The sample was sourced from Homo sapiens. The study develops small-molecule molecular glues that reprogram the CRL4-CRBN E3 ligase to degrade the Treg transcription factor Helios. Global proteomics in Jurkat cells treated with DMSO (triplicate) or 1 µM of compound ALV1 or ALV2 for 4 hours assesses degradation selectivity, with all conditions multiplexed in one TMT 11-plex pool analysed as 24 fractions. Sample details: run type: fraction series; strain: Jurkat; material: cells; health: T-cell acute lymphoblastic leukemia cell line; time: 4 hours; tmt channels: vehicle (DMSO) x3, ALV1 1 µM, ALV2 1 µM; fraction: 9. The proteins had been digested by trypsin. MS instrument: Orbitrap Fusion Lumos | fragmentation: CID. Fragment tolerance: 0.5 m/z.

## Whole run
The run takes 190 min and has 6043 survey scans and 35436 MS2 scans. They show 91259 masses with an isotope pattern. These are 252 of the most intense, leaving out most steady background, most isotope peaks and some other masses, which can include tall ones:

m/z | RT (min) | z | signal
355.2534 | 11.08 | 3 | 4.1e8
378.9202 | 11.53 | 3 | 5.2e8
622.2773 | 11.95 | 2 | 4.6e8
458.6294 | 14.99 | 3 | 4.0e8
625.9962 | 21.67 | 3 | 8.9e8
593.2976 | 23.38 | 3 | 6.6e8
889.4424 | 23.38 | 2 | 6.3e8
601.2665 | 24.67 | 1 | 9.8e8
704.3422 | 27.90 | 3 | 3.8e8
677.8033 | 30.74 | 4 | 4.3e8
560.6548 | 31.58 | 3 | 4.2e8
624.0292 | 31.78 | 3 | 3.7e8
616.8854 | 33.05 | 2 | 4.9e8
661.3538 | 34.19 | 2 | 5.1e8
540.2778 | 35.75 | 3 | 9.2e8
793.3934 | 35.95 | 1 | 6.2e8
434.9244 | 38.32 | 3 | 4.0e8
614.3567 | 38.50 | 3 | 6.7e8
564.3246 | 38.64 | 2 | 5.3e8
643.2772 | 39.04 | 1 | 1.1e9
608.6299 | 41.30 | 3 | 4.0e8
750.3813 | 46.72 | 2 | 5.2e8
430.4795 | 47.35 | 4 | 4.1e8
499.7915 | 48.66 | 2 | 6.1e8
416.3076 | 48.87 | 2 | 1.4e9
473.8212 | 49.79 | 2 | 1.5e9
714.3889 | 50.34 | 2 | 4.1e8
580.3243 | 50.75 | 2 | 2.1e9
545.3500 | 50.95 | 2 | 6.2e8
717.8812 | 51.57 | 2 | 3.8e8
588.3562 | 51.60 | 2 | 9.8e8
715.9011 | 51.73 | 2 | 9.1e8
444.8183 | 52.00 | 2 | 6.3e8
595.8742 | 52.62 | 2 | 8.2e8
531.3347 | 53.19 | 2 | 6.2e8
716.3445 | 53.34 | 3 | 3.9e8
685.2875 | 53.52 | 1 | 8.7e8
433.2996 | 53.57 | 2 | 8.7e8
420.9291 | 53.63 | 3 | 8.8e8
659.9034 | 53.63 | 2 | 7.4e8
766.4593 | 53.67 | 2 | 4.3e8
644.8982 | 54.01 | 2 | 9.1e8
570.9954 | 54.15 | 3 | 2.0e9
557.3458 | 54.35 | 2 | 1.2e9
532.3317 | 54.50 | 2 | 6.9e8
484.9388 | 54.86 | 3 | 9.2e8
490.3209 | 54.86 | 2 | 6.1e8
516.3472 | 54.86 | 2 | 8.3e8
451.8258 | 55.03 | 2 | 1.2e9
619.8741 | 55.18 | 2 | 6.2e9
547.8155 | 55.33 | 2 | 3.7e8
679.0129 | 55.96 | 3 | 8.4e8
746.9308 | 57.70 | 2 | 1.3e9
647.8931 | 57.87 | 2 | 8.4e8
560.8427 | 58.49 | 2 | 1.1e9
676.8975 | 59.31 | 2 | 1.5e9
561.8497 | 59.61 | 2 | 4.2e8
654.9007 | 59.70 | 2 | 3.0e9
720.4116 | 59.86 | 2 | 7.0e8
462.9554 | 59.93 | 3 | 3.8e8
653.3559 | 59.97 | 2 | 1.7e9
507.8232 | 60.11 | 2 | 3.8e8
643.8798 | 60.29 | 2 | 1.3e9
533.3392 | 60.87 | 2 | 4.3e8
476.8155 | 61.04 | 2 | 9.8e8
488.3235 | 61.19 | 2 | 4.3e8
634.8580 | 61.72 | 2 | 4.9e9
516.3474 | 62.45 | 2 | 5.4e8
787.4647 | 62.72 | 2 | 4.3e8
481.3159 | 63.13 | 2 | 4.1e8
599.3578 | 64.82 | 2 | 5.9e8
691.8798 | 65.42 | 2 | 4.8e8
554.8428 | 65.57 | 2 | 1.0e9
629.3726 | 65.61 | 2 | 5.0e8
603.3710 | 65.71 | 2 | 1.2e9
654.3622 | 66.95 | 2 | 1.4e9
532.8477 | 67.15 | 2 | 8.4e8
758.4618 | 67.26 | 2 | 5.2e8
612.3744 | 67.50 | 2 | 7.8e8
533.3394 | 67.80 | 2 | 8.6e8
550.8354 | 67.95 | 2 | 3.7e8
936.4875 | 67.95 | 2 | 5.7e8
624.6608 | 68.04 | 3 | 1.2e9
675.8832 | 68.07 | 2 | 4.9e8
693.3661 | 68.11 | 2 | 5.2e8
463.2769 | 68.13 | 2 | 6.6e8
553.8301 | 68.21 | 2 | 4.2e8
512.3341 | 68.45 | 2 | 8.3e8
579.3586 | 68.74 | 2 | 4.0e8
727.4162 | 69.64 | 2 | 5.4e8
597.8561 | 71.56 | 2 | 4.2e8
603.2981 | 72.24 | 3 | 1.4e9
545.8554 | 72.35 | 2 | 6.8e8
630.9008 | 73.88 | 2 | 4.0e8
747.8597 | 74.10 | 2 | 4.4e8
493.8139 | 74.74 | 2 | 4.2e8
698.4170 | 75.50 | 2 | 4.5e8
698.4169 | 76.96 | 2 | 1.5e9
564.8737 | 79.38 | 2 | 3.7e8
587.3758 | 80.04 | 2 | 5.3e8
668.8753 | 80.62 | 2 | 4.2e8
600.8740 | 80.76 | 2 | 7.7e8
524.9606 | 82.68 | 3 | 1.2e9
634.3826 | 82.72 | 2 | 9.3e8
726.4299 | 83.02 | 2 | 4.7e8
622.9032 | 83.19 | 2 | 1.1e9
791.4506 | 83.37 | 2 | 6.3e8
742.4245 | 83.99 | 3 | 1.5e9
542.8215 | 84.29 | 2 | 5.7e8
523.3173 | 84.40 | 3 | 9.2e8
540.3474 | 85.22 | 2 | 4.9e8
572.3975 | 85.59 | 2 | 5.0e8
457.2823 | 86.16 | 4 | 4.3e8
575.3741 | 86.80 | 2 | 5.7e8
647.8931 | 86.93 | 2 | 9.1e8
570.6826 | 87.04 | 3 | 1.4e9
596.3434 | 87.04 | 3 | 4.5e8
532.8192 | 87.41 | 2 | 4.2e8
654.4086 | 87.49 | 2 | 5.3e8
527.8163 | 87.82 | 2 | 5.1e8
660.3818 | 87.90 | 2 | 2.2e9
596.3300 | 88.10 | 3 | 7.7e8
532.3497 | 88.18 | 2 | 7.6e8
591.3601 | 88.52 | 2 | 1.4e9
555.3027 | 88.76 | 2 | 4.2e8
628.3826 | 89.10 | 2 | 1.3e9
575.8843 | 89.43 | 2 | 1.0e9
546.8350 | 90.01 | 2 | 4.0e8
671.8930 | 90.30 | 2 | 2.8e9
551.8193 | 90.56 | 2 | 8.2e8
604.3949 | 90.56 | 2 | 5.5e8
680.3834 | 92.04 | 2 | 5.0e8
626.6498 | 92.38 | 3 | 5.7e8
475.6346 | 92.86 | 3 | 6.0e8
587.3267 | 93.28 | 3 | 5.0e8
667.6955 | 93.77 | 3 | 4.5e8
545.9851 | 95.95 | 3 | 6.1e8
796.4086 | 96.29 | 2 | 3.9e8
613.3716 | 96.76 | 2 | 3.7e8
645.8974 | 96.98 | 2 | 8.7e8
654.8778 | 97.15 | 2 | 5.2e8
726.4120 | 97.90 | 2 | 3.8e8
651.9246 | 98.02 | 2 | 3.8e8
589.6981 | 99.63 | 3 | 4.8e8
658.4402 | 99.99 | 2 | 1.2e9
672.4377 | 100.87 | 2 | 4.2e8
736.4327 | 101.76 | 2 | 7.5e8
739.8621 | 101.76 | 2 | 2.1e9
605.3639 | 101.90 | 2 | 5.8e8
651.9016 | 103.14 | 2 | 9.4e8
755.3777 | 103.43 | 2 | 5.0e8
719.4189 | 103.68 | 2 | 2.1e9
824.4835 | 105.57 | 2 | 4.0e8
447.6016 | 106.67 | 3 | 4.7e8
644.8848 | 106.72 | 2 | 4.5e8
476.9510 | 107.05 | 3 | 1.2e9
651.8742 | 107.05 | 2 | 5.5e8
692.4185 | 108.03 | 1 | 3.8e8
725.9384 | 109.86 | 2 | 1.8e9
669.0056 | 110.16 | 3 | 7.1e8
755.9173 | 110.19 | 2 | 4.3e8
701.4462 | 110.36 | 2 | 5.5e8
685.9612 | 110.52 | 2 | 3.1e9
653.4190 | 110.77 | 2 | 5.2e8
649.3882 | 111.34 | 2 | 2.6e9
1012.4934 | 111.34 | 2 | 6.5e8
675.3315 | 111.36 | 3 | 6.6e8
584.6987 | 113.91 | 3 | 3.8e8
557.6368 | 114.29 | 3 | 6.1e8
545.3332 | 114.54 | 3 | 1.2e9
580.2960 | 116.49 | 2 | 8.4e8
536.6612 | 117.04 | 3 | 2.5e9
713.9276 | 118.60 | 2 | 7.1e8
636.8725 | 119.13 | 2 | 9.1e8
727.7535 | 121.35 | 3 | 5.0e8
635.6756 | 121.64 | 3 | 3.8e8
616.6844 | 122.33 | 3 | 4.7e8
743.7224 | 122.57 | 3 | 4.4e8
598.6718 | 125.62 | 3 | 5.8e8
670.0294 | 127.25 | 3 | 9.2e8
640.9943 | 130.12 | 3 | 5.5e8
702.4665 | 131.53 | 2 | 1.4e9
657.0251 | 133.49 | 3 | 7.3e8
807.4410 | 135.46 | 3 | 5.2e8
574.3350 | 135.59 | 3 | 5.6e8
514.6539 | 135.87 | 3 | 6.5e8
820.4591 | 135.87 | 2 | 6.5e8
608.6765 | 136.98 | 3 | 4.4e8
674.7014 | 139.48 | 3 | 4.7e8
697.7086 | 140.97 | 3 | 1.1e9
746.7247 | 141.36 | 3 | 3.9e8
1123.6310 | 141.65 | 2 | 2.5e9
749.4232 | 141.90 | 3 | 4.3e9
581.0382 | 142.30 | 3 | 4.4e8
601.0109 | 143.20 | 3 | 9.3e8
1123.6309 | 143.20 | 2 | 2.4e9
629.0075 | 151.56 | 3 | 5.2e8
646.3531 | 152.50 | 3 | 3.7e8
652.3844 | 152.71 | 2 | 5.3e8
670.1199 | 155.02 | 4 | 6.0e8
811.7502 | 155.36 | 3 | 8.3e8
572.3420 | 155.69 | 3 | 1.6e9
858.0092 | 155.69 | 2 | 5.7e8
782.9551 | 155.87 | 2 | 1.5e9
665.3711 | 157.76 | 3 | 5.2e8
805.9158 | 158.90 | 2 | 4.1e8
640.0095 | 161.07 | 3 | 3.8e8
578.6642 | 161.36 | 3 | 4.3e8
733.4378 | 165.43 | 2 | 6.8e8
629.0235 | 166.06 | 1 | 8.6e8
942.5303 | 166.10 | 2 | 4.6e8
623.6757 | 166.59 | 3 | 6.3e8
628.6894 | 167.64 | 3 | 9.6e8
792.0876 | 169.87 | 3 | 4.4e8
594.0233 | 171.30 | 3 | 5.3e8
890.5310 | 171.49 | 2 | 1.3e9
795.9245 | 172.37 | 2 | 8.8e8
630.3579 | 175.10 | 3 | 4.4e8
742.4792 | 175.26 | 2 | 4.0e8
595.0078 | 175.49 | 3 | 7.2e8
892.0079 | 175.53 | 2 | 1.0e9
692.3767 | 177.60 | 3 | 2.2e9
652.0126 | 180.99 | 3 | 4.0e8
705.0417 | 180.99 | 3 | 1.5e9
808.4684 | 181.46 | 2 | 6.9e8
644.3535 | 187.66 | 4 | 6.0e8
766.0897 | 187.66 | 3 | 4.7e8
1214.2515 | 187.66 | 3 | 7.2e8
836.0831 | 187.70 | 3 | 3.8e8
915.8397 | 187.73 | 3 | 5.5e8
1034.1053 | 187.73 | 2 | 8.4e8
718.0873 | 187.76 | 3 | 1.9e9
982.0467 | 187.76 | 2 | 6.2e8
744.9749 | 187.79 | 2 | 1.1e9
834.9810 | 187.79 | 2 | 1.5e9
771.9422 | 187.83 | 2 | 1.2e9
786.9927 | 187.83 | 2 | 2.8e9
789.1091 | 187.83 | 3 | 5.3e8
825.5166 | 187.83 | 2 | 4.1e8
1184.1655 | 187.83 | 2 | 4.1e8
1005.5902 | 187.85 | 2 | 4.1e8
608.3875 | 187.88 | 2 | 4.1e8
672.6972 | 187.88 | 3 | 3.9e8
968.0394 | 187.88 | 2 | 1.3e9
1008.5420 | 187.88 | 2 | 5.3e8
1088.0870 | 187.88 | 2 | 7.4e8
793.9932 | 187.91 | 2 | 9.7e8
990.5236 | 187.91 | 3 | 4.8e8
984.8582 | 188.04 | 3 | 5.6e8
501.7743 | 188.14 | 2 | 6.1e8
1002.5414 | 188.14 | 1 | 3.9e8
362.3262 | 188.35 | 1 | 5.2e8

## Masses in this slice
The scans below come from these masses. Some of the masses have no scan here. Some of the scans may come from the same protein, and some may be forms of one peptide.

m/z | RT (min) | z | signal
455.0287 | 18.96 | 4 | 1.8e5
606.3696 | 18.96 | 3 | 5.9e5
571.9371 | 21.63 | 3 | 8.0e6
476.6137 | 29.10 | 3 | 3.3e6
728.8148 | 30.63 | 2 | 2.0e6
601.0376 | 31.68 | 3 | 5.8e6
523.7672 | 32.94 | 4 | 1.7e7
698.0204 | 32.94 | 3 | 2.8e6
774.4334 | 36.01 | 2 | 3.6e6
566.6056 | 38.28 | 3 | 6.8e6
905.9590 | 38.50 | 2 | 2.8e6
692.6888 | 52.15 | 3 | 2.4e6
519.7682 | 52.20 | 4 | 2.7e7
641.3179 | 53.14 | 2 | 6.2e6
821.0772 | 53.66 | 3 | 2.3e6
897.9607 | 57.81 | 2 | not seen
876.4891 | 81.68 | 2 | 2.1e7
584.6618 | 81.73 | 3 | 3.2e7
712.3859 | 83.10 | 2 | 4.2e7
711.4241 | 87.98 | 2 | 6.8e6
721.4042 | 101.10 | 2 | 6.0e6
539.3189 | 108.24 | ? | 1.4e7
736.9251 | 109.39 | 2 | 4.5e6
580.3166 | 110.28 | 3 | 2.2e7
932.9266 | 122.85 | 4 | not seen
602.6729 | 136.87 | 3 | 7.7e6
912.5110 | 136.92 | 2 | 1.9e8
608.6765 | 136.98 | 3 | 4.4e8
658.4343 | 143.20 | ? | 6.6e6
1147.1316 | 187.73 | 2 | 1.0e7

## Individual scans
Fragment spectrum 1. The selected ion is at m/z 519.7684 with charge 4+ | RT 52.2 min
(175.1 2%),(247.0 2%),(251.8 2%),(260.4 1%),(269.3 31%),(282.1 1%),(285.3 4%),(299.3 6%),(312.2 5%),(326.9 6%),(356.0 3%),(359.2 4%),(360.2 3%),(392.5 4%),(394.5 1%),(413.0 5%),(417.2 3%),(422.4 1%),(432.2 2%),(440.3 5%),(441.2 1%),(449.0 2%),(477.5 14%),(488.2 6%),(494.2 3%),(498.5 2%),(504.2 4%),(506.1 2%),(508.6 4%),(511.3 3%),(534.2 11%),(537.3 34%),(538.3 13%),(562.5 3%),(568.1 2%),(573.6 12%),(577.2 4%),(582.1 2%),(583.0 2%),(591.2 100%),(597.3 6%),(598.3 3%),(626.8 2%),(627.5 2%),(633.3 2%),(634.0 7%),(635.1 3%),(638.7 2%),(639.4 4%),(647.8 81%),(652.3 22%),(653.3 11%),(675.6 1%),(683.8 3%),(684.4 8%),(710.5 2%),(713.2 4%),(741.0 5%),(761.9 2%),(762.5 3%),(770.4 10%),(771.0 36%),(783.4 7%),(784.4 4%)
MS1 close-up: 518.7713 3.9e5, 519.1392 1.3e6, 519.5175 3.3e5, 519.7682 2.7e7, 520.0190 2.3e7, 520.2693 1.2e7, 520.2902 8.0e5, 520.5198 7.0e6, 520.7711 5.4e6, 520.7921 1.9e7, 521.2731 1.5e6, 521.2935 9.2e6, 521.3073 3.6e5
Explained peaks:
ion	m/z
y1 +R	175.1
y2 +H	312.2
y3 +Q	440.3
y4 +P	537.3
y4++	269.3
y5 +D	652.3
y6 +M	783.4
y10++	626.8
y14+++	573.6
b1 +(tmt)-E	359.2
b3 +TH	597.3
b6++ +LNE	477.5
b8++ +LN	591.2
b9++ +I	647.8
b11++ +MD	770.4
b7++ or y13-NH3+++	534.2
y3 isotope	441.2
y4 isotope	538.3
b3 isotope	598.3
y5 isotope	653.3
y6 isotope	784.4
Best match: (tmt)-ETHLNELNIMDPQHR
How sure: very high

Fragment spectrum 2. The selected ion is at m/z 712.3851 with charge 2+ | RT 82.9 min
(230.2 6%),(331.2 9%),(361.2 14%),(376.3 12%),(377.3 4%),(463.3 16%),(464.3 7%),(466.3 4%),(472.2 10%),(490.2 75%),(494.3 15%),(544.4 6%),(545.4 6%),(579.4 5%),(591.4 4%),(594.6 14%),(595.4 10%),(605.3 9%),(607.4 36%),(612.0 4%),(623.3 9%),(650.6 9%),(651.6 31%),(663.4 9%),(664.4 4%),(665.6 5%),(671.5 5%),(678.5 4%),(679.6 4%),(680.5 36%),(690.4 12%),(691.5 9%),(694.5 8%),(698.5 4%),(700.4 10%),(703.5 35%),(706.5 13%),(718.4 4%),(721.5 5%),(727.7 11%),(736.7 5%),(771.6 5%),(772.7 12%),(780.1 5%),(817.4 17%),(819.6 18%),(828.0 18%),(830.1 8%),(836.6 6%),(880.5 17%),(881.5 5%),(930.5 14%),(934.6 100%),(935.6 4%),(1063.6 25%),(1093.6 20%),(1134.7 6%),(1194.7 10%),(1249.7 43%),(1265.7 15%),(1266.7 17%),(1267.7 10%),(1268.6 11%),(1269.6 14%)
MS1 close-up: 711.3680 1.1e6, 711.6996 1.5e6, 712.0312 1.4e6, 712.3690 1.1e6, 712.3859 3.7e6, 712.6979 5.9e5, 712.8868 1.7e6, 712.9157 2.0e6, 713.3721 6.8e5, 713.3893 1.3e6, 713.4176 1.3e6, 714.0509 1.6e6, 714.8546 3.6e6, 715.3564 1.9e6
Explained peaks:
ion	m/z
y3 +ADR	361.2
y4 +E	490.2
y5 +D	605.3
y6 +L	718.4
y7 +V	817.4
y8 +L	930.5
y9 +Y	1093.6
b1 +(tmt)-T	331.2
b2 +Y	494.3
b3 +L	607.4
b4 +V	706.5
b5 +L	819.6
b6 +D	934.6
b7 +E	1063.6
b8 +A	1134.7
b9 +D	1249.7
y4-H2O	472.2
y6-H2O	700.4
a2	466.3
a3	579.4
a4	678.5
precursor-H2O++	703.5
b6 isotope	935.6
Best match: (tmt)-TYLVLDEADR
How sure: very high

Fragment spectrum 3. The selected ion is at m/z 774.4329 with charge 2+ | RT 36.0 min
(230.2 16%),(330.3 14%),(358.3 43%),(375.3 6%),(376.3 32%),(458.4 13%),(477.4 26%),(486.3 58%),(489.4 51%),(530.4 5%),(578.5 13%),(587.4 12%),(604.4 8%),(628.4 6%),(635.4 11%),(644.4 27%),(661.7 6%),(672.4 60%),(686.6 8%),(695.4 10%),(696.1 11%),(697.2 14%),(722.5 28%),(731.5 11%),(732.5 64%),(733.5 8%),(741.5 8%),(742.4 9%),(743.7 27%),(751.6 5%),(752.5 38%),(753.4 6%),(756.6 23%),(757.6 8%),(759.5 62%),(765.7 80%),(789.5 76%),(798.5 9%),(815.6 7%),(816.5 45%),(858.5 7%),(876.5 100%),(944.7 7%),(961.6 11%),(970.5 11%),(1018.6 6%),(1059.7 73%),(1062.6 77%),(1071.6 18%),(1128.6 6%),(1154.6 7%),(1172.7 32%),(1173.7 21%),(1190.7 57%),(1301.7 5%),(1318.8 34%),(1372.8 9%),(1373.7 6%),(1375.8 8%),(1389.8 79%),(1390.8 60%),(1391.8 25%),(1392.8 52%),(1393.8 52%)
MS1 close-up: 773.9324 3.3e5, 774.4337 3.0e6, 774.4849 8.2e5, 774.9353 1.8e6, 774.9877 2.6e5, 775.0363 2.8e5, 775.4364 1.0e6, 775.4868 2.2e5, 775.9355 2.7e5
Explained peaks:
ion	m/z
y1 +K(tmt)	376.3
y2 +T	477.4
y3 +T	578.5
y4 +G	635.4
y5 +P	732.5
y6 +G	789.5
y7 +S	876.5
y8 +W	1062.6
y9 +Q	1190.7
b1 +(tmt)-Q	358.3
b2 +Q	486.3
b3 +W	672.4
b4 +S	759.5
b5 +G	816.5
b7 +PG	970.5
b8 +T	1071.6
b9 +T	1172.7
y7-H2O	858.5
b4-H2O	741.5
b4-NH3	742.4
b5-H2O	798.5
b9-H2O	1154.6
a1	330.3
a2	458.4
a3	644.4
a4	731.5
precursor-H2O++	765.7
y5 isotope	733.5
Best match: (tmt)-QQWSGPGTTK(tmt)
How sure: very high

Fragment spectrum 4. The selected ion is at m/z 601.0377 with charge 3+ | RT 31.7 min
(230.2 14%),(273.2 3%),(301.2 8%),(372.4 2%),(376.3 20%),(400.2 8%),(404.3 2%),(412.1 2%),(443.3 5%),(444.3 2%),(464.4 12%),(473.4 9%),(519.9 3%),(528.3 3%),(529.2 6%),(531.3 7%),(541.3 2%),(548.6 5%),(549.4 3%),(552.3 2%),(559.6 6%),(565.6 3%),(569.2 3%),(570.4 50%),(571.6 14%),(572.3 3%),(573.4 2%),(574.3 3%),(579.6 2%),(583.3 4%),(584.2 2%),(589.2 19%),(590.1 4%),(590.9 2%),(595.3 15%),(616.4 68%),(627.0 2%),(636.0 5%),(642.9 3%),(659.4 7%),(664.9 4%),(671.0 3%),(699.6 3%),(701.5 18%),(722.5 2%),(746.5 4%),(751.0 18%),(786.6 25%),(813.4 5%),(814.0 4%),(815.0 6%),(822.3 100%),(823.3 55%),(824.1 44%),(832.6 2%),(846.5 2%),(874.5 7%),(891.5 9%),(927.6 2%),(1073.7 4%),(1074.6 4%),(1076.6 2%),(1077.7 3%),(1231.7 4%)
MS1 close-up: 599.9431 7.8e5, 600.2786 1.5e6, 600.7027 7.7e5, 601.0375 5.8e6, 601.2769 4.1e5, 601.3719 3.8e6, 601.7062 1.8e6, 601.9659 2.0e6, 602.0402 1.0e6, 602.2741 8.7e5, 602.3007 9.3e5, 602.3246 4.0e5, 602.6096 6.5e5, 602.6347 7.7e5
Explained peaks:
ion	m/z
y1 +K(tmt)	376.3
y2 +P	473.4
y3 +P	570.4
y4 +K(tmt)	927.6
y4++	464.4
y5++ +Q	528.3
y7++ +QS	636.0
y8++ +M	701.5
y9++ +V	751.0
b1 +(tmt)-A	301.2
b2 +V	400.2
b3 +M	531.3
b4 +Q	659.4
b5 +S	746.5
b6 +Q	874.5
b7 +K(tmt)	1231.7
b7++	616.4
b8++ +P	664.9
y3-H2O	552.3
a1	273.2
a2	372.4
precursor-H2O+++	595.3
Best match: (tmt)-AVMQSQK(tmt)PPK(tmt)
How sure: very high

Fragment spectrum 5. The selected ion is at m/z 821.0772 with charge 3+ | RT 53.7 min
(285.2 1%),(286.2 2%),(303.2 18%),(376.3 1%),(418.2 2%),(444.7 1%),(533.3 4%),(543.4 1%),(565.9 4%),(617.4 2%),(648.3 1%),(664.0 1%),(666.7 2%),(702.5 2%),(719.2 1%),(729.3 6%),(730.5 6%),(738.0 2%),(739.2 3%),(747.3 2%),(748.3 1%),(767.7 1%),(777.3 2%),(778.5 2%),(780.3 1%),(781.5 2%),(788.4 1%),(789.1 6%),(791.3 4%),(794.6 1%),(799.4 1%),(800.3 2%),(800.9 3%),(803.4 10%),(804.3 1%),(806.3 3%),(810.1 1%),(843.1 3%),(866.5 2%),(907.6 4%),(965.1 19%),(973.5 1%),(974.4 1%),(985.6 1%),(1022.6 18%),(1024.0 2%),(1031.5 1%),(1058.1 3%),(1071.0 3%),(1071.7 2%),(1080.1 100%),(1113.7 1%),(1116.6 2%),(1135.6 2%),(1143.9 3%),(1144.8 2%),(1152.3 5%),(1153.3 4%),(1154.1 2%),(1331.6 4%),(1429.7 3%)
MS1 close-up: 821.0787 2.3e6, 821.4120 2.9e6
Explained peaks:
ion	m/z
y2 +QR	303.2
y3 +D	418.2
y4 +D	533.3
y11	1331.6
b4	617.4
b5 +L	730.5
b8++ +PFR	565.9
b13++	843.1
b14++ +E	907.6
b15++ +D	965.1
b16++ +D	1022.6
b17++ +D	1080.1
b17-H2O++	1071.0
a5	702.5
Best match: (tmt)-GQTTLPFRPVTQEEDDDQR
How sure: very high

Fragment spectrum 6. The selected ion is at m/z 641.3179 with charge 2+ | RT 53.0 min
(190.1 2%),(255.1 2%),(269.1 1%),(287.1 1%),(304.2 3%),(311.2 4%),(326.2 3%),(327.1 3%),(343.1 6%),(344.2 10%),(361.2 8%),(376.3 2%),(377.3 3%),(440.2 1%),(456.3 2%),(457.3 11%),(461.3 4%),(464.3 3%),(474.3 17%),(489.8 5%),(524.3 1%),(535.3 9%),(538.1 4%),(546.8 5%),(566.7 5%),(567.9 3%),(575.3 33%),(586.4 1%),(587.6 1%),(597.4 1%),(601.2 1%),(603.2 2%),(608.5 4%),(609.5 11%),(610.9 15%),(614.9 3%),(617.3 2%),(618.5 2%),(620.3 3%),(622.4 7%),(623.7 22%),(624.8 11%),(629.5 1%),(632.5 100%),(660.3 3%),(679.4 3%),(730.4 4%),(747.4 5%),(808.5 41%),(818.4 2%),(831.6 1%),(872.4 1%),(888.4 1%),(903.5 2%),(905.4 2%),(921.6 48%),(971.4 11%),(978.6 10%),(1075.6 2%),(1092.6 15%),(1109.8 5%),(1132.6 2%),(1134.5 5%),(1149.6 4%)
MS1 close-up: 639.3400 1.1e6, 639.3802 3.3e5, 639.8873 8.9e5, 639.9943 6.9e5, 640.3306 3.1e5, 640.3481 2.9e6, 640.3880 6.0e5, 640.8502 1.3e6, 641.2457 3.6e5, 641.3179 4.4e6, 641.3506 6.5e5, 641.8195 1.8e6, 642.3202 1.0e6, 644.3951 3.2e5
Explained peaks:
ion	m/z
y2 +GN	190.1
y3 +N	304.2
y4 +G	361.2
y5 +L	474.3
y7 +GE	660.3
y8 +S	747.4
b1 +(tmt)-F	377.3
b2 +S	464.3
b3 +A	535.3
b4 +S	622.4
b5 +G	679.4
b6 +E	808.5
b7 +L	921.6
b8 +G	978.6
b9 +N	1092.6
b10 +G	1149.6
y4-H2O	343.1
y4-NH3	344.2
y5-NH3	457.3
y8-NH3	730.4
b9-NH3	1075.6
precursor-H2O++	632.5
Best match: (tmt)-FSASGELGNGN
How sure: very high

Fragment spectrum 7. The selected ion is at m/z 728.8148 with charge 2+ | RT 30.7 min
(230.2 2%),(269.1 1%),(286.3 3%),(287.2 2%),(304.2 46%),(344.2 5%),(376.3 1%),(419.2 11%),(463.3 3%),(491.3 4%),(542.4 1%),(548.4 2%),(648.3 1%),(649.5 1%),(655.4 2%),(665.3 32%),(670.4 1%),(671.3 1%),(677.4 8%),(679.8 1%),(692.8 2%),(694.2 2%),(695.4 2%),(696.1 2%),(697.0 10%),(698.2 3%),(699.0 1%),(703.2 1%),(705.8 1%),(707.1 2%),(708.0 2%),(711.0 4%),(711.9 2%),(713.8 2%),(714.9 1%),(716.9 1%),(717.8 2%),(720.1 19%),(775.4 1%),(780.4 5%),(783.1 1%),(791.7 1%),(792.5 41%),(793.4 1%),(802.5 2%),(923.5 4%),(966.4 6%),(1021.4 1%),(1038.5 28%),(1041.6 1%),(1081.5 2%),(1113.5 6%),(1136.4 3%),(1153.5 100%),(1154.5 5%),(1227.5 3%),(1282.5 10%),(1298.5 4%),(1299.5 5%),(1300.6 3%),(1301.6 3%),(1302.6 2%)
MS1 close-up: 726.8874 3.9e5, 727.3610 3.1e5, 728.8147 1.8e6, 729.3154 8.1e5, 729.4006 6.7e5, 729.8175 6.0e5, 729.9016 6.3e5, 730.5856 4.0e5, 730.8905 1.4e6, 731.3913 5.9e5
Explained peaks:
ion	m/z
y2 +ER	304.2
y3 +D	419.2
y5 +MD	665.3
y6 +D	780.4
y8 +GE	966.4
y9 +F	1113.5
b1 +(tmt)-N	344.2
b2 +F	491.3
b4 +GE	677.4
b5 +D	792.5
b6 +M	923.5
b7 +D	1038.5
b8 +D	1153.5
b9 +E	1282.5
y2-H2O	286.3
b8-NH3	1136.4
a2	463.3
precursor-H2O++	720.1
b5 isotope	793.4
b8 isotope	1154.5
Best match: (tmt)-NFGEDMDDER
How sure: very high

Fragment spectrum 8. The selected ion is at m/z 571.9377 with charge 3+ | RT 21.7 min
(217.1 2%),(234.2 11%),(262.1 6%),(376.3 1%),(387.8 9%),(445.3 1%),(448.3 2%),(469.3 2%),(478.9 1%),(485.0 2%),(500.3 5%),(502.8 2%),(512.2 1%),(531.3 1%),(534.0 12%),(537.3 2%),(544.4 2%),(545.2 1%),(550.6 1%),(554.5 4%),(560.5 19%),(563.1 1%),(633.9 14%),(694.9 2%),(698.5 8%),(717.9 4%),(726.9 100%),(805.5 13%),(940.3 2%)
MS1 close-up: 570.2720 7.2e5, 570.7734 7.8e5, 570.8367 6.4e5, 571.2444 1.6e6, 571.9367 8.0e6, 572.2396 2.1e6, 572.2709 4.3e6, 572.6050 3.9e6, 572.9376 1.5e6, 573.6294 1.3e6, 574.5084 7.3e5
Explained peaks:
ion	m/z
y1 +K(tmt)	376.3
y4++ +ERL	387.8
y6++ +DD	502.8
y8++ +DM(ox)	633.9
y9++ +E	698.5
y10++ +G	726.9
y11+++ +F	534.0
b2 +NF	262.1
b4 +GE	448.3
b8	940.3
y10-H2O++	717.9
a2	234.2
Best match: NFGEDM(ox)DDERLK(tmt)
How sure: very high

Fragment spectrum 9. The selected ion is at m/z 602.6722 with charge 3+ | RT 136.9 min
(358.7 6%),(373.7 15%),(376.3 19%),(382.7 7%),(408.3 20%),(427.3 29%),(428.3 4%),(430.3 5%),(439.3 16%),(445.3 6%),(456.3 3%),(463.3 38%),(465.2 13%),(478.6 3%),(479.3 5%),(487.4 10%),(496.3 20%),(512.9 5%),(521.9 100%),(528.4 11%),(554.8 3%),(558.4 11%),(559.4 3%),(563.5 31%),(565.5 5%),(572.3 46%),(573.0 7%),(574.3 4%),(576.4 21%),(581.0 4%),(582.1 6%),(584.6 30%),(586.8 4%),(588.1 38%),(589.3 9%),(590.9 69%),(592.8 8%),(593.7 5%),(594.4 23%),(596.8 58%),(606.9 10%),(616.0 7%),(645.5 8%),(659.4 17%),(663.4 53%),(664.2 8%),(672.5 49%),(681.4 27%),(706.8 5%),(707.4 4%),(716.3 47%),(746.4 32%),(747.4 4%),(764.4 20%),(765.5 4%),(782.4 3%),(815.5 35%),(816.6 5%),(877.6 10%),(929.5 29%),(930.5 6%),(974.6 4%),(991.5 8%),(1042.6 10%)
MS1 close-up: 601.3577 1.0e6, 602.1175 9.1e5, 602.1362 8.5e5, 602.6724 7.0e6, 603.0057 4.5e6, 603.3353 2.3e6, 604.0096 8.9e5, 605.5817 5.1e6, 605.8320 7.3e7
Explained peaks:
ion	m/z
y1 +K(tmt)	376.3
y2 +S	463.3
y3 +M	594.4
y4 +S(-h2o)	663.4
y5 +T	764.4
y5++	382.7
y6 +L	877.6
y7 +N	991.5
y7++	496.3
y9++ +GV	574.3
b3 +(tmt)-NLA	528.4
b4 +M	659.4
b6 +GV	815.5
b6++	408.3
b7 +N	929.5
b7++	465.2
b8 +L	1042.6
b8++	521.9
b9++ +T	572.3
b10++ +S(-h2o)	606.9
b11++ +M	672.5
y2-H2O	445.3
y3-H2O	576.4
y4-H2O	645.5
y5-H2O	746.4
y7-H2O++	487.4
b7-H2O++	456.3
b9-H2O++	563.5
b12-H2O++	706.8
y6++ or b2-H2O	439.3
b12++ or b5	716.3
precursor-H2O+++	596.8
y4 isotope	664.2
y5 isotope	765.5
b6 isotope	816.6
b7 isotope	930.5
Best match: (tmt)-NLAMGVNLTS(-h2o)MSK(tmt)
How sure: low
Runners-up: (tmt)-NLAMGVNLTSMS(-h2o)K(tmt) (very low); (tmt)-NLAMGVNLT(-h2o)SMSK(tmt) (very low)

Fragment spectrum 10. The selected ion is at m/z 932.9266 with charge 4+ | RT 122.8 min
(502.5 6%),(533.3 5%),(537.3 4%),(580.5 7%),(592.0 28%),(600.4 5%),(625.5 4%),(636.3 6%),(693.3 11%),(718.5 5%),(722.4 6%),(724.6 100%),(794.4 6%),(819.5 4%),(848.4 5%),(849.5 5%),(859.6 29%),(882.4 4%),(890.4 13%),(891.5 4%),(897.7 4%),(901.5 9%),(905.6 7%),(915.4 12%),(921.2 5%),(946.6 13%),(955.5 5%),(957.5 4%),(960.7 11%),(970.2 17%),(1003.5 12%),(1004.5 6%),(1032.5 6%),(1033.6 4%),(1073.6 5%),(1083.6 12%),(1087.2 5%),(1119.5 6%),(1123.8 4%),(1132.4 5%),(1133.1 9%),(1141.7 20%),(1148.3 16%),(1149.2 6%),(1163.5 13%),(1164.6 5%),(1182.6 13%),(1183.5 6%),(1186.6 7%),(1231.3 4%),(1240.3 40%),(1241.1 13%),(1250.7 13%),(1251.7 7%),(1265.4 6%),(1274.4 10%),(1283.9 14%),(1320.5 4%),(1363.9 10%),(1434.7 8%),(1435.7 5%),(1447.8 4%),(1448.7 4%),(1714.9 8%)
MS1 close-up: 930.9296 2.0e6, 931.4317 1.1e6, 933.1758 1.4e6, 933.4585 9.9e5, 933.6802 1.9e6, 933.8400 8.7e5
Explained peaks:
ion	m/z
y5	636.3
y6 +G	693.3
y7 +T	794.4
y8 +Y	957.5
y10 +PQ	1182.6
y10++	592.0
y13 +PPA	1447.8
y13++	724.6
y17++	955.5
y22++	1148.3
y24++ +PS	1240.3
y25++ +S	1283.9
y26++ +C(cam)	1363.9
b7	890.4
b8 +L	1003.5
b9 +C(cam)	1163.5
b10 +S	1250.7
b12 +PS	1434.7
b21++	1141.7
b24++ +PPA	1274.4
y17-H2O++	946.6
b4-NH3	600.4
b17-H2O++	901.5
b7 isotope	891.5
b8 isotope	1004.5
y10 isotope	1183.5
b10 isotope	1251.7
b12 isotope	1435.7
y13 isotope	1448.7
Best match: (tmt)-QASTGSELC(cam)SPSPGSGSFGEEPPAPQYTGPFC(cam)GR
How sure: high

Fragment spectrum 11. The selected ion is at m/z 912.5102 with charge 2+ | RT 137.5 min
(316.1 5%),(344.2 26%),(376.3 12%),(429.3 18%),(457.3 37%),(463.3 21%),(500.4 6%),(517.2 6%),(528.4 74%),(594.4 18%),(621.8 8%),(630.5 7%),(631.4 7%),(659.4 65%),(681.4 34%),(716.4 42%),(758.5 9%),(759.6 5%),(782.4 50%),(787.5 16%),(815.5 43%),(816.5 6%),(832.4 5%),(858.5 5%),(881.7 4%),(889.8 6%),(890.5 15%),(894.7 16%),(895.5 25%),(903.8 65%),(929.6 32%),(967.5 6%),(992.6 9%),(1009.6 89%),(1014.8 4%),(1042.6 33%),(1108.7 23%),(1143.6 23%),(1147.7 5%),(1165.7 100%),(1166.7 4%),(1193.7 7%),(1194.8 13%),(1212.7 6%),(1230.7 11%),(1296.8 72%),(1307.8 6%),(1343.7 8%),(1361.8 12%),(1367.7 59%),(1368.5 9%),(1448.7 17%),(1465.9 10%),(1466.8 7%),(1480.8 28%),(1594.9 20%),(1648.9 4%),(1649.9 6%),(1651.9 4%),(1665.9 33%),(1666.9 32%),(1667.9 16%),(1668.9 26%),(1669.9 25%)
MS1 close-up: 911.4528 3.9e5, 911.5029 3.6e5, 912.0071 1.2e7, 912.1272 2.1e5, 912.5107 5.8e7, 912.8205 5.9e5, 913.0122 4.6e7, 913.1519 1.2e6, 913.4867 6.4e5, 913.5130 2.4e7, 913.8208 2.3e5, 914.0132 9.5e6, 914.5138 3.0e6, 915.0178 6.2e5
Explained peaks:
ion	m/z
y1 +K(tmt)	376.3
y2 +S	463.3
y3 +M	594.4
y4 +S	681.4
y5 +T	782.4
y6 +L	895.5
y7 +N	1009.6
y8 +V	1108.7
y9 +G	1165.7
y10 +M	1296.8
y11 +A	1367.7
y12 +L	1480.8
b1 +(tmt)-N	344.2
b2 +L	457.3
b3 +A	528.4
b4 +M	659.4
b5 +G	716.4
b6 +V	815.5
b7 +N	929.6
b8 +L	1042.6
b9 +T	1143.6
b10 +S	1230.7
b11 +M	1361.8
b12 +S	1448.7
y7-NH3	992.6
y9-H2O	1147.7
b10-H2O	1212.7
b11-H2O	1343.7
a1	316.1
a2	429.3
a3	500.4
a6	787.5
a8	1014.8
precursor-H2O++	903.8
b6 isotope	816.5
y9 isotope	1166.7
Best match: (tmt)-NLAMGVNLTSMSK(tmt)
How sure: very high

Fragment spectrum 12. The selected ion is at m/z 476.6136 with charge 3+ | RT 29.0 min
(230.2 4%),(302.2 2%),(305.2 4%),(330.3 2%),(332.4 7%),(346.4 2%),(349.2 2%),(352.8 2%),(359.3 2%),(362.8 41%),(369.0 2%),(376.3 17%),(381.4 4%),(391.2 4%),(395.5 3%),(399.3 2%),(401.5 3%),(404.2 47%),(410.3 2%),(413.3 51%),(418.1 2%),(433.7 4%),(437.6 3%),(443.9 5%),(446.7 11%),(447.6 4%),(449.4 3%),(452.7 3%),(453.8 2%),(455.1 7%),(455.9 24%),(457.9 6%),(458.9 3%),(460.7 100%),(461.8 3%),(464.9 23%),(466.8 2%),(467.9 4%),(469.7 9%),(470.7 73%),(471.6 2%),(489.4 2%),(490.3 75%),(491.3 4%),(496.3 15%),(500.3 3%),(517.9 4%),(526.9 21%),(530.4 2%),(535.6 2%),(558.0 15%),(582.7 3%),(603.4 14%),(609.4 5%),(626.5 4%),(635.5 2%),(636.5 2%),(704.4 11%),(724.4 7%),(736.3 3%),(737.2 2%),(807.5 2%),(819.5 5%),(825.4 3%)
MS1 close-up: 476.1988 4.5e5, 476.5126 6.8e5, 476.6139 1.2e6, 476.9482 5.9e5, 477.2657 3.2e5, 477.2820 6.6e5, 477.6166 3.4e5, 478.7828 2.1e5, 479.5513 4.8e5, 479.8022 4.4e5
Explained peaks:
ion	m/z
y1 +K(tmt)	376.3
y2 +N	490.3
y3 +L	603.4
y4 +T	704.4
y4++	352.8
y5 +D	819.5
y5++	410.3
y6++ +L	466.8
b2 +(tmt)-EH	496.3
b3 +L	609.4
b4 +D	724.4
b4++	362.8
b5 +T	825.4
b5++	413.3
b6++ +L	469.7
b7++ +N	526.9
b5-H2O	807.5
b5-H2O++	404.2
b6-H2O++	460.7
precursor-H2O+++	470.7
y2 isotope	491.3
Best match: (tmt)-EHLDTLNK(tmt)
How sure: very high

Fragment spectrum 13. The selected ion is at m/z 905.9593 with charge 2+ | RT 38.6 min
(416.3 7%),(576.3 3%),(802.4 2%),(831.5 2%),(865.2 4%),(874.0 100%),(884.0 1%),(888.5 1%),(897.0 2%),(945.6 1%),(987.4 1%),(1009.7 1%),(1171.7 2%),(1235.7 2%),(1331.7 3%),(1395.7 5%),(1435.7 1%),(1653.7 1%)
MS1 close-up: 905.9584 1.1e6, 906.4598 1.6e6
Explained peaks:
ion	m/z
y10	1395.7
b2 +(tmt)-AD	416.3
b3 +C(cam)	576.3
b5 +PE	802.4
b7 +NA	987.4
b11	1435.7
precursor-H2O++	897.0
Best match: (tmt)-ADC(cam)PENATM(ox)SLK(tmt)
How sure: high

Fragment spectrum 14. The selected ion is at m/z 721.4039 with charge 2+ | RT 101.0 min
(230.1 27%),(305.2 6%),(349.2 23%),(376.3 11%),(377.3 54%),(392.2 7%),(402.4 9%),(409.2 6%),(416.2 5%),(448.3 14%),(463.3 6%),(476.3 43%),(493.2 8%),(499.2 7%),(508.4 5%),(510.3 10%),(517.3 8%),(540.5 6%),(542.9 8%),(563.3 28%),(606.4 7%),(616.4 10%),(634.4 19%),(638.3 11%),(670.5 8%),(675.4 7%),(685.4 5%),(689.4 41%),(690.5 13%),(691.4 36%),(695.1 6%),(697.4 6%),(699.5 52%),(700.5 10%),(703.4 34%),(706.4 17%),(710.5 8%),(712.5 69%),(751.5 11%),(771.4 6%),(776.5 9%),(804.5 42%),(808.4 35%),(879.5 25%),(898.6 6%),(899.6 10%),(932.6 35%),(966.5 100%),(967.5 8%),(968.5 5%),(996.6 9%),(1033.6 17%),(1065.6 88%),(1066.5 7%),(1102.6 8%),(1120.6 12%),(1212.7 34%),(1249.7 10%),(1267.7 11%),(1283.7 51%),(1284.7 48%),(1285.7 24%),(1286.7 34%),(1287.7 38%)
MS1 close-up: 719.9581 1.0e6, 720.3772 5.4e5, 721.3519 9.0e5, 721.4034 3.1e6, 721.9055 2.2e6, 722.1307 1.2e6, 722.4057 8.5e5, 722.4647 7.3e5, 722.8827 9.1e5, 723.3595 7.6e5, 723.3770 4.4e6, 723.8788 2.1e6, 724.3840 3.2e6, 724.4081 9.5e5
Explained peaks:
ion	m/z
y3 +SFR	409.2
y4 +T	510.3
y5 +Q	638.3
y6 +I	751.5
y6++	376.3
y7 +G	808.4
y8 +A	879.5
y9 +S	966.5
y10 +V	1065.6
b1 +(tmt)-F	377.3
b2 +V	476.3
b3 +S	563.3
b4 +A	634.4
b5 +G	691.4
b6 +I	804.5
b7 +Q	932.6
b8 +T	1033.6
b9 +S	1120.6
b10 +F	1267.7
y2-NH3	305.2
y3-NH3	392.2
y4-NH3	493.2
b4-H2O	616.4
b9-H2O	1102.6
b10-H2O	1249.7
a1	349.2
a2	448.3
a4	606.4
a6	776.5
precursor-H2O++	712.5
y9 isotope	967.5
y10 isotope	1066.5
Best match: (tmt)-FVSAGIQTSFR
How sure: very high

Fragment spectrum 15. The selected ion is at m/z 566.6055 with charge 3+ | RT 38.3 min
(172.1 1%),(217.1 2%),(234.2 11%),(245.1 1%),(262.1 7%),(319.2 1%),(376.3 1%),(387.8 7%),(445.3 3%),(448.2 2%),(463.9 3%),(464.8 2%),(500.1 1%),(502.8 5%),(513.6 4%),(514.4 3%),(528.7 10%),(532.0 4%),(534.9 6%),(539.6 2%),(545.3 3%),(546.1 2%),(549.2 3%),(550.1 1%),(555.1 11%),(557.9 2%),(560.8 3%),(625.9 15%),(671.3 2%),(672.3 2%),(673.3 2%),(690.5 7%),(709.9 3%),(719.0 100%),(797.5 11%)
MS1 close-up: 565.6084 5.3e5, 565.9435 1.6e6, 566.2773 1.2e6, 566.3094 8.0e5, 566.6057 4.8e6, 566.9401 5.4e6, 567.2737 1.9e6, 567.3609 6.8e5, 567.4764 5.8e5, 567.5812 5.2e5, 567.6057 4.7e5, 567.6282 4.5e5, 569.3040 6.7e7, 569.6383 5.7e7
Compared with scan 8, the neutral mass is about 16.00 Da lighter. Shared peaks include scan 8's b2, b4, y4++ and y6++. Moved by the same mass, divided by the ion's charge: that scan's y8++ to 625.9, y9++ to 690.5, y10++ to 719.0, y11+++ to 528.7.
Explained peaks:
ion	m/z
y4++	387.8
y5++ +D	445.3
y6++ +D	502.8
y8++ +DM	625.9
y9++ +E	690.5
y10++ +G	719.0
y11+++ +F	528.7
b2 +NF	262.1
b4 +GE	448.2
y10-H2O++	709.9
b5-H2O	545.3
a2	234.2
precursor-H2O+++	560.8
Best match: NFGEDMDDERLK(tmt)
How sure: very high

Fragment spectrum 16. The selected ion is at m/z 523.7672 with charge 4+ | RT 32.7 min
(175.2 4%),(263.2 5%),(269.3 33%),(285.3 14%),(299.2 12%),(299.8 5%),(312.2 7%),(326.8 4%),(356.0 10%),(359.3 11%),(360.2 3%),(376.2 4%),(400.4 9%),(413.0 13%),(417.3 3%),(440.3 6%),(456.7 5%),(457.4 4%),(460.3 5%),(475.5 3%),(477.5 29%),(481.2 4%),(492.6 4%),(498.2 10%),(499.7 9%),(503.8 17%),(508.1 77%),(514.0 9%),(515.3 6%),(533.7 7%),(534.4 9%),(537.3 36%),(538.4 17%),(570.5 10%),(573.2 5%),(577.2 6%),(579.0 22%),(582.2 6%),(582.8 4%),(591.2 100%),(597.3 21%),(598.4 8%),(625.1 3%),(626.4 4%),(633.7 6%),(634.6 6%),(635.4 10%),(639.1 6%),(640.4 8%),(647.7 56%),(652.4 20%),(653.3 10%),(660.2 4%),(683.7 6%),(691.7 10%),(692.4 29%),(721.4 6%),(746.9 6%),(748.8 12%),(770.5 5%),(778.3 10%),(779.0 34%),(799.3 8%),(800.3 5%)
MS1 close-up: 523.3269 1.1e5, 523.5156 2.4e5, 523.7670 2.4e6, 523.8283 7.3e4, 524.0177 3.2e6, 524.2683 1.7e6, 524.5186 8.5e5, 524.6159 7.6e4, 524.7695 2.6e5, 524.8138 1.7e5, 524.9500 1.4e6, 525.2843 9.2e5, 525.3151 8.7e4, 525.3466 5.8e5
Relative to scan 1, this peptide measures about 16.00 Da heavier. The peaks in common include scan 1's b8++, b9++, y1, y2, y3, y4, y4++ and y5. Shifted by that mass, divided by the ion's charge: scan 1's b11++ to 778.3, y6 to 799.3.
Explained peaks:
ion	m/z
y1 +R	175.2
y2 +H	312.2
y3 +Q	440.3
y4 +P	537.3
y4++	269.3
y5 +D	652.4
y6 +M(ox)	799.3
y6++	400.4
y7++ +I	456.7
y8++ +N	514.0
y9++ +L	570.5
y11++ +NE	691.7
y12++ +L	748.8
y12+++	499.7
b1 +(tmt)-E	359.3
b2 +T	460.3
b3 +H	597.3
b4++ +L	356.0
b5++ +N	413.0
b6++ +E	477.5
b8++ +LN	591.2
b9++ +I	647.7
b11++ +M(ox)D	778.3
b3++ or y7-H2O+++	299.2
b1 isotope	360.2
y4 isotope	538.4
b3 isotope	598.4
y5 isotope	653.3
y6 isotope	800.3
Best match: (tmt)-ETHLNELNIM(ox)DPQHR
How sure: very high

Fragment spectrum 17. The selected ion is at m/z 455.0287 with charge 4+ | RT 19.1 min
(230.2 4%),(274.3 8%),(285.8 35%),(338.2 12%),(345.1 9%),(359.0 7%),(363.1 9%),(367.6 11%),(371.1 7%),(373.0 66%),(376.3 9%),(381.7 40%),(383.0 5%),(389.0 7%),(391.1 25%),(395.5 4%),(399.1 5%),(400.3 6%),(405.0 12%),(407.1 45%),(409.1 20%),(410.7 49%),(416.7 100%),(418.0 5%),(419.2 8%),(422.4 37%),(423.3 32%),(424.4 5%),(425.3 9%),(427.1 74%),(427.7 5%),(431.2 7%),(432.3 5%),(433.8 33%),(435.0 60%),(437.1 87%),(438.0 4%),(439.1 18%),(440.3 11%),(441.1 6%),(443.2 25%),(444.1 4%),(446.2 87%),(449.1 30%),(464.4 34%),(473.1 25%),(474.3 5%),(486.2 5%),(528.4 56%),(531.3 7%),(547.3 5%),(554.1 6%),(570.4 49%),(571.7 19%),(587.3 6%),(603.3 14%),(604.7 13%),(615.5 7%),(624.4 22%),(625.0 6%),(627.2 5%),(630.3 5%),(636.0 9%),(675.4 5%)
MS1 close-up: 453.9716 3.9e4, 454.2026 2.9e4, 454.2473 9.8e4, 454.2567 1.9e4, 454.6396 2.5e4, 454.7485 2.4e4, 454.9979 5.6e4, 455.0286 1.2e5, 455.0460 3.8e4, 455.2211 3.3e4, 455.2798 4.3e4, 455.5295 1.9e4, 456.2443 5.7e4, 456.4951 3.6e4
Compared with scan 4, this peptide measures about 15.99 Da heavier. The peaks in common include that scan's b2, y1, y3, y5++ and y7++. Moved by the same mass, divided by the ion's charge: that scan's b3 to 547.3, b4 to 675.4, b7++ to 624.4.
Explained peaks:
ion	m/z
y1 +K(tmt)	376.3
y3 +PP	570.4
y5++ +QK(tmt)	528.4
y7++ +QS	636.0
b2 +(tmt)-AV	400.3
b3 +M(ox)	547.3
b4 +Q	675.4
b7++ +SQK(tmt)	624.4
b5++ or y6+++	381.7
Best match: (tmt)-AVM(ox)QSQK(tmt)PPK(tmt)
How sure: very high

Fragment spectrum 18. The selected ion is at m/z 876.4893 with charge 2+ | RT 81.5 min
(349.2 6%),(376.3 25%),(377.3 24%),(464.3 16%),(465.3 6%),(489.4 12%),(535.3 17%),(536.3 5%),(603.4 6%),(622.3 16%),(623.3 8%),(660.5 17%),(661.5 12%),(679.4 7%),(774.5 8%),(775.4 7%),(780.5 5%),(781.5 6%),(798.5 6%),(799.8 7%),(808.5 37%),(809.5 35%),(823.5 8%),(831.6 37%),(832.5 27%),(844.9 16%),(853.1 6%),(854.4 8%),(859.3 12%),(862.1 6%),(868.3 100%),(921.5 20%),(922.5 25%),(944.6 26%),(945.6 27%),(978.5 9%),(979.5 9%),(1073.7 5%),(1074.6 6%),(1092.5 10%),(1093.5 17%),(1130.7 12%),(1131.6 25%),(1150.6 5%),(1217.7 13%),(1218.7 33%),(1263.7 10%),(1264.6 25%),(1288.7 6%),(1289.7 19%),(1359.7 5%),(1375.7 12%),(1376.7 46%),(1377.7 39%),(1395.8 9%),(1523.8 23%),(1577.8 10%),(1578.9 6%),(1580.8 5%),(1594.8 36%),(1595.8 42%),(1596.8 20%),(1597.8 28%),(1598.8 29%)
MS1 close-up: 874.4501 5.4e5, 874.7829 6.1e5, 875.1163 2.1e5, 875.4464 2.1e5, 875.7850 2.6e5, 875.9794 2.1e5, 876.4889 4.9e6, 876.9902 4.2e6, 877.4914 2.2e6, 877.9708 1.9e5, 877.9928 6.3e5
Compared with scan 6, the neutral mass is about 470.34 Da heavier. Shared peaks include that scan's b2, b3, b4, b5, b6, b7, b8 and b9. Moved by the same mass: that scan's y2 to 660.5 (y4 here), y3 to 774.5 (y5 here), y4 to 831.6 (y6 here), y5 to 944.6 (y7 here), y7 to 1130.7 (y9 here).
Explained peaks:
ion	m/z
y1 +K(tmt)	376.3
y2 +I	489.4
y3 +N	603.4
y4 +G	660.5
y5 +N	774.5
y6 +G	831.6
y7 +L	944.6
y8 +E	1073.7
y9 +G	1130.7
y10 +S	1217.7
y11 +A	1288.7
y12 +S	1375.7
b1 +(tmt)-F	377.3
b2 +S	464.3
b3 +A	535.3
b4 +S	622.3
b5 +G	679.4
b6 +E	808.5
b7 +L	921.5
b8 +G	978.5
b9 +N	1092.5
b11 +GN	1263.7
b12 +I	1376.7
b9-H2O	1074.6
b10-H2O	1131.6
b12-NH3	1359.7
a1	349.2
a6	780.5
precursor-NH3++	868.3
b2 isotope	465.3
b3 isotope	536.3
b4 isotope	623.3
b12 isotope	1377.7
Best match: (tmt)-FSASGELGNGNIK(tmt)
How sure: very high

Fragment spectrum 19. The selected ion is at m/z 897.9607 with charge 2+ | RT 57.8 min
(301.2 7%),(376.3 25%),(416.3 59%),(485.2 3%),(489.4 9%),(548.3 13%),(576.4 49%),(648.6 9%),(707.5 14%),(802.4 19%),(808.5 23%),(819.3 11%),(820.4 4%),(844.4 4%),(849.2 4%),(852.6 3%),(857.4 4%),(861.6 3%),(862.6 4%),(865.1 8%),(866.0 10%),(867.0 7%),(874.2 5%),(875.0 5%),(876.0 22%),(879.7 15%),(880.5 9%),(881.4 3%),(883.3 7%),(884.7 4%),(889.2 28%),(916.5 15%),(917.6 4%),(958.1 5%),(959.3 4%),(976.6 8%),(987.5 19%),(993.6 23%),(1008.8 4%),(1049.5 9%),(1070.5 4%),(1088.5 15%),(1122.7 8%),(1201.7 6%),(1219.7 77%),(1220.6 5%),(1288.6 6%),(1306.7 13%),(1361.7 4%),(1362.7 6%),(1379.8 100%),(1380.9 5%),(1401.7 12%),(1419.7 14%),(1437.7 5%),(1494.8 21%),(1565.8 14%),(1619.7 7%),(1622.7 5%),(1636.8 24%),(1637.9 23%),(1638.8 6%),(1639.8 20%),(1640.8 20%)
Compared with scan 13, the neutral mass is about 16.00 Da lighter. Shared peaks include scan 13's b2, b5 and b7. Shifted by that mass: that scan's b11 to 1419.7, y10 to 1379.8.
Explained peaks:
ion	m/z
y1 +K(tmt)	376.3
y2 +L	489.4
y4 +MS	707.5
y5 +T	808.5
y6 +A	879.7
y7 +N	993.6
y8 +E	1122.7
y9 +P	1219.7
y10 +C(cam)	1379.8
y11 +D	1494.8
b1 +(tmt)-A	301.2
b2 +D	416.3
b5 +C(cam)PE	802.4
b6 +N	916.5
b7 +A	987.5
b8 +T	1088.5
b10 +MS	1306.7
b11 +L	1419.7
y6-H2O	861.6
y6-NH3	862.6
y7-NH3	976.6
y10-H2O	1361.7
y10-NH3	1362.7
b8-H2O	1070.5
b10-H2O	1288.6
b11-H2O	1401.7
a3	548.3
b3 or y3	576.4
precursor-H2O++	889.2
y6 isotope	880.5
b6 isotope	917.6
y9 isotope	1220.6
y10 isotope	1380.9
Best match: (tmt)-ADC(cam)PENATMSLK(tmt)
How sure: very high

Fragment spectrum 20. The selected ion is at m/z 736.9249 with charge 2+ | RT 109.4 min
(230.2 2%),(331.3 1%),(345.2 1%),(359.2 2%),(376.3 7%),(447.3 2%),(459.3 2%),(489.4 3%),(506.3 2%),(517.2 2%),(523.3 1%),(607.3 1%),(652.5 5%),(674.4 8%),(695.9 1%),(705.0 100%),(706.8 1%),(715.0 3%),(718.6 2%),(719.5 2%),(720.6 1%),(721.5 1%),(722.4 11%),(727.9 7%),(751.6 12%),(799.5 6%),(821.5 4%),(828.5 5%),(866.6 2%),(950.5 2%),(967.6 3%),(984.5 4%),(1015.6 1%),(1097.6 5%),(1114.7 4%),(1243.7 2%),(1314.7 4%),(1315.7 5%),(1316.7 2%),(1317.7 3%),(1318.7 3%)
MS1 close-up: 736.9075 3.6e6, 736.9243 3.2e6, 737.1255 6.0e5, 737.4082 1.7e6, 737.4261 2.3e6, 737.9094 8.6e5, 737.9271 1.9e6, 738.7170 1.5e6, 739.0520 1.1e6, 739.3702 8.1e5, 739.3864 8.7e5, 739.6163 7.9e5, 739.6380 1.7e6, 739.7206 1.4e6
Explained peaks:
ion	m/z
y1 +K(tmt)	376.3
y2 +I	489.4
y3 +Y	652.5
y4 +V	751.6
y5 +N(deam)	866.6
y7 +FT	1114.7
b2 +(tmt)-EF	506.3
b3 +T	607.3
b4 +N(deam)	722.4
b5 +V	821.5
b6 +Y	984.5
a1	331.3
precursor-H2O++	727.9
Best match: (tmt)-EFTN(deam)VYIK(tmt)
How sure: very high

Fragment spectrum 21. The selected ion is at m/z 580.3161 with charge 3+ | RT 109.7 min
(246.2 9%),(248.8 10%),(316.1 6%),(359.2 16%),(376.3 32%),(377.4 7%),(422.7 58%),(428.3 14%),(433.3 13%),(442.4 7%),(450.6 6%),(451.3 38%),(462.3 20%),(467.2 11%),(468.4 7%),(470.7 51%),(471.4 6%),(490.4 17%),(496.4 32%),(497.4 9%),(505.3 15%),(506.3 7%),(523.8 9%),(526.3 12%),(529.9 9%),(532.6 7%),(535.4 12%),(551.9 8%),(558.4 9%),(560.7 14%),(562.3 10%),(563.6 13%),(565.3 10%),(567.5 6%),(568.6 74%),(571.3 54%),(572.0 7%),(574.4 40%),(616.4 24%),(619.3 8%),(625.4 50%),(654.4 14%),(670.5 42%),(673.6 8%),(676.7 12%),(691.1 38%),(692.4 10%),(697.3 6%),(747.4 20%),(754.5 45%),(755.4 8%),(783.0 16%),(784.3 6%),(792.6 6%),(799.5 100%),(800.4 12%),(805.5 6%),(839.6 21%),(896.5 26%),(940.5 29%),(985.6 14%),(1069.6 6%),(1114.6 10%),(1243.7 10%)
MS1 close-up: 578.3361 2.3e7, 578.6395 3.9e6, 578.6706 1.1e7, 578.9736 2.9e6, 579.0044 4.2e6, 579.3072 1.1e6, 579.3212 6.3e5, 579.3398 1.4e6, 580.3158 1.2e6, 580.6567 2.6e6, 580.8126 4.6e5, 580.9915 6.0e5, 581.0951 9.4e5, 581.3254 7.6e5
Explained peaks:
ion	m/z
y2 +AR	246.2
y3 +L	359.2
y4 +H	496.4
y4++	248.8
y5 +E	625.4
y6 +E	754.5
y7 +W	940.5
y7++	470.7
y8 +E	1069.6
y8++	535.4
y10+++ +EV	433.3
b2 +(tmt)-LV	442.4
b3 +E	571.3
b4 +V	670.5
b5 +E	799.5
b6 +W	985.6
b7 +E	1114.6
b8 +E	1243.7
b9++ +H	691.1
b10++ +L	747.4
b11++ +A	783.0
y8-H2O++	526.3
precursor-H2O+++	574.4
y4 isotope	497.4
y6 isotope	755.4
b5 isotope	800.4
Best match: (tmt)-LVEVEWEEHLAR
How sure: very high

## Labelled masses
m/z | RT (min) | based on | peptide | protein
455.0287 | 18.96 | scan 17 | (tmt)-AVM(ox)QSQK(tmt)PPK(tmt) | SMC6
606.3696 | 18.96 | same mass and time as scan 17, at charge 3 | (tmt)-AVM(ox)QSQK(tmt)PPK(tmt) | SMC6
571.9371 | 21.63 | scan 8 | NFGEDM(ox)DDERLK(tmt) | PABPC1 (or a close relative)
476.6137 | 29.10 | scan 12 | (tmt)-EHLDTLNK(tmt) | SMC6
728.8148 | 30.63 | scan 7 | (tmt)-NFGEDMDDER | PABPC1 (or a close relative)
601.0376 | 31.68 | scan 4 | (tmt)-AVMQSQK(tmt)PPK(tmt) | SMC6
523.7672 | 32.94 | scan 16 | (tmt)-ETHLNELNIM(ox)DPQHR | SASH3
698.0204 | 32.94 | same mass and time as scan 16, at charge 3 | (tmt)-ETHLNELNIM(ox)DPQHR | SASH3
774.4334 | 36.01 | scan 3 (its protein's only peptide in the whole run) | (tmt)-QQWSGPGTTK(tmt) | CD38 (rests on one peptide)
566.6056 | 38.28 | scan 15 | NFGEDMDDERLK(tmt) | PABPC1 (or a close relative)
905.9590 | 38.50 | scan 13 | (tmt)-ADC(cam)PENATM(ox)SLK(tmt) | ISG20L2
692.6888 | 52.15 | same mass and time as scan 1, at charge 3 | (tmt)-ETHLNELNIMDPQHR | SASH3
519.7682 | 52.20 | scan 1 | (tmt)-ETHLNELNIMDPQHR | SASH3
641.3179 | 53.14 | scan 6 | (tmt)-FSASGELGNGN | PCNA
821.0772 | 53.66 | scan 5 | (tmt)-GQTTLPFRPVTQEEDDDQR | SMC6
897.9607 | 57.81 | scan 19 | (tmt)-ADC(cam)PENATMSLK(tmt) | ISG20L2
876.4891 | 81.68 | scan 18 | (tmt)-FSASGELGNGNIK(tmt) | PCNA
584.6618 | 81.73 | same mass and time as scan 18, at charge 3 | (tmt)-FSASGELGNGNIK(tmt) | PCNA
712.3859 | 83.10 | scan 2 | (tmt)-TYLVLDEADR | DDX5 (or a close relative)
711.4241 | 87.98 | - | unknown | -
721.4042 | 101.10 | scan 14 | (tmt)-FVSAGIQTSFR | DDX5
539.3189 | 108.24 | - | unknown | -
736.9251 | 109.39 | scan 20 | (tmt)-EFTN(deam)VYIK(tmt) | PABPC1 (or a close relative)
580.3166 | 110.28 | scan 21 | (tmt)-LVEVEWEEHLAR | ISG20L2
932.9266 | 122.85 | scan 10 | (tmt)-QASTGSELC(cam)SPSPGSGSFGEEPPAPQYTGPFC(cam)GR | SASH3
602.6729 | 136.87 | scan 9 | (tmt)-NLAMGVNLTS(-h2o)MSK(tmt) (site uncertain) | PCNA
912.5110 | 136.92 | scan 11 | (tmt)-NLAMGVNLTSMSK(tmt) | PCNA
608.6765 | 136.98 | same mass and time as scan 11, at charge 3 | (tmt)-NLAMGVNLTSMSK(tmt) | PCNA
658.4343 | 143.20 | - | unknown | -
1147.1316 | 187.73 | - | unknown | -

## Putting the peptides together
- Scans 1, 10 and 16: 2 peptides of SAM and SH3 domain-containing protein 3 (SASH3, O75995). These scans cover residues 144-177 and 289-303 of its 380 residues.
- Scans 2 and 14: 2 peptides of Probable ATP-dependent RNA helicase DDX5 (DDX5, P17844). These scans cover residues 243-252 and 549-559 of its 614 residues. 1 of the peptides could also come from a close relative.
- Scans 4, 5, 12 and 17: 3 peptides of Structural maintenance of chromosomes protein 6 (SMC6, Q96SB8). These scans cover residues 622-631, 824-831 and 1073-1091 of its 1091 residues.
- Scans 6, 9, 11 and 18: 3 peptides of Proliferating cell nuclear antigen (PCNA, P12004). These scans cover residues 65-77 and 169-181 of its 261 residues.
- Scans 7, 8, 15 and 20: 3 peptides of Polyadenylate-binding protein 1 (PABPC1, P11940). These scans cover residues 189-208 of its 636 residues. Each could also come from a close relative.
- Scans 13, 19 and 21: 2 peptides of Interferon-stimulated 20 kDa exonuclease-like 2 (ISG20L2, Q9H9L3). These scans cover residues 293-304 and 337-348 of its 353 residues.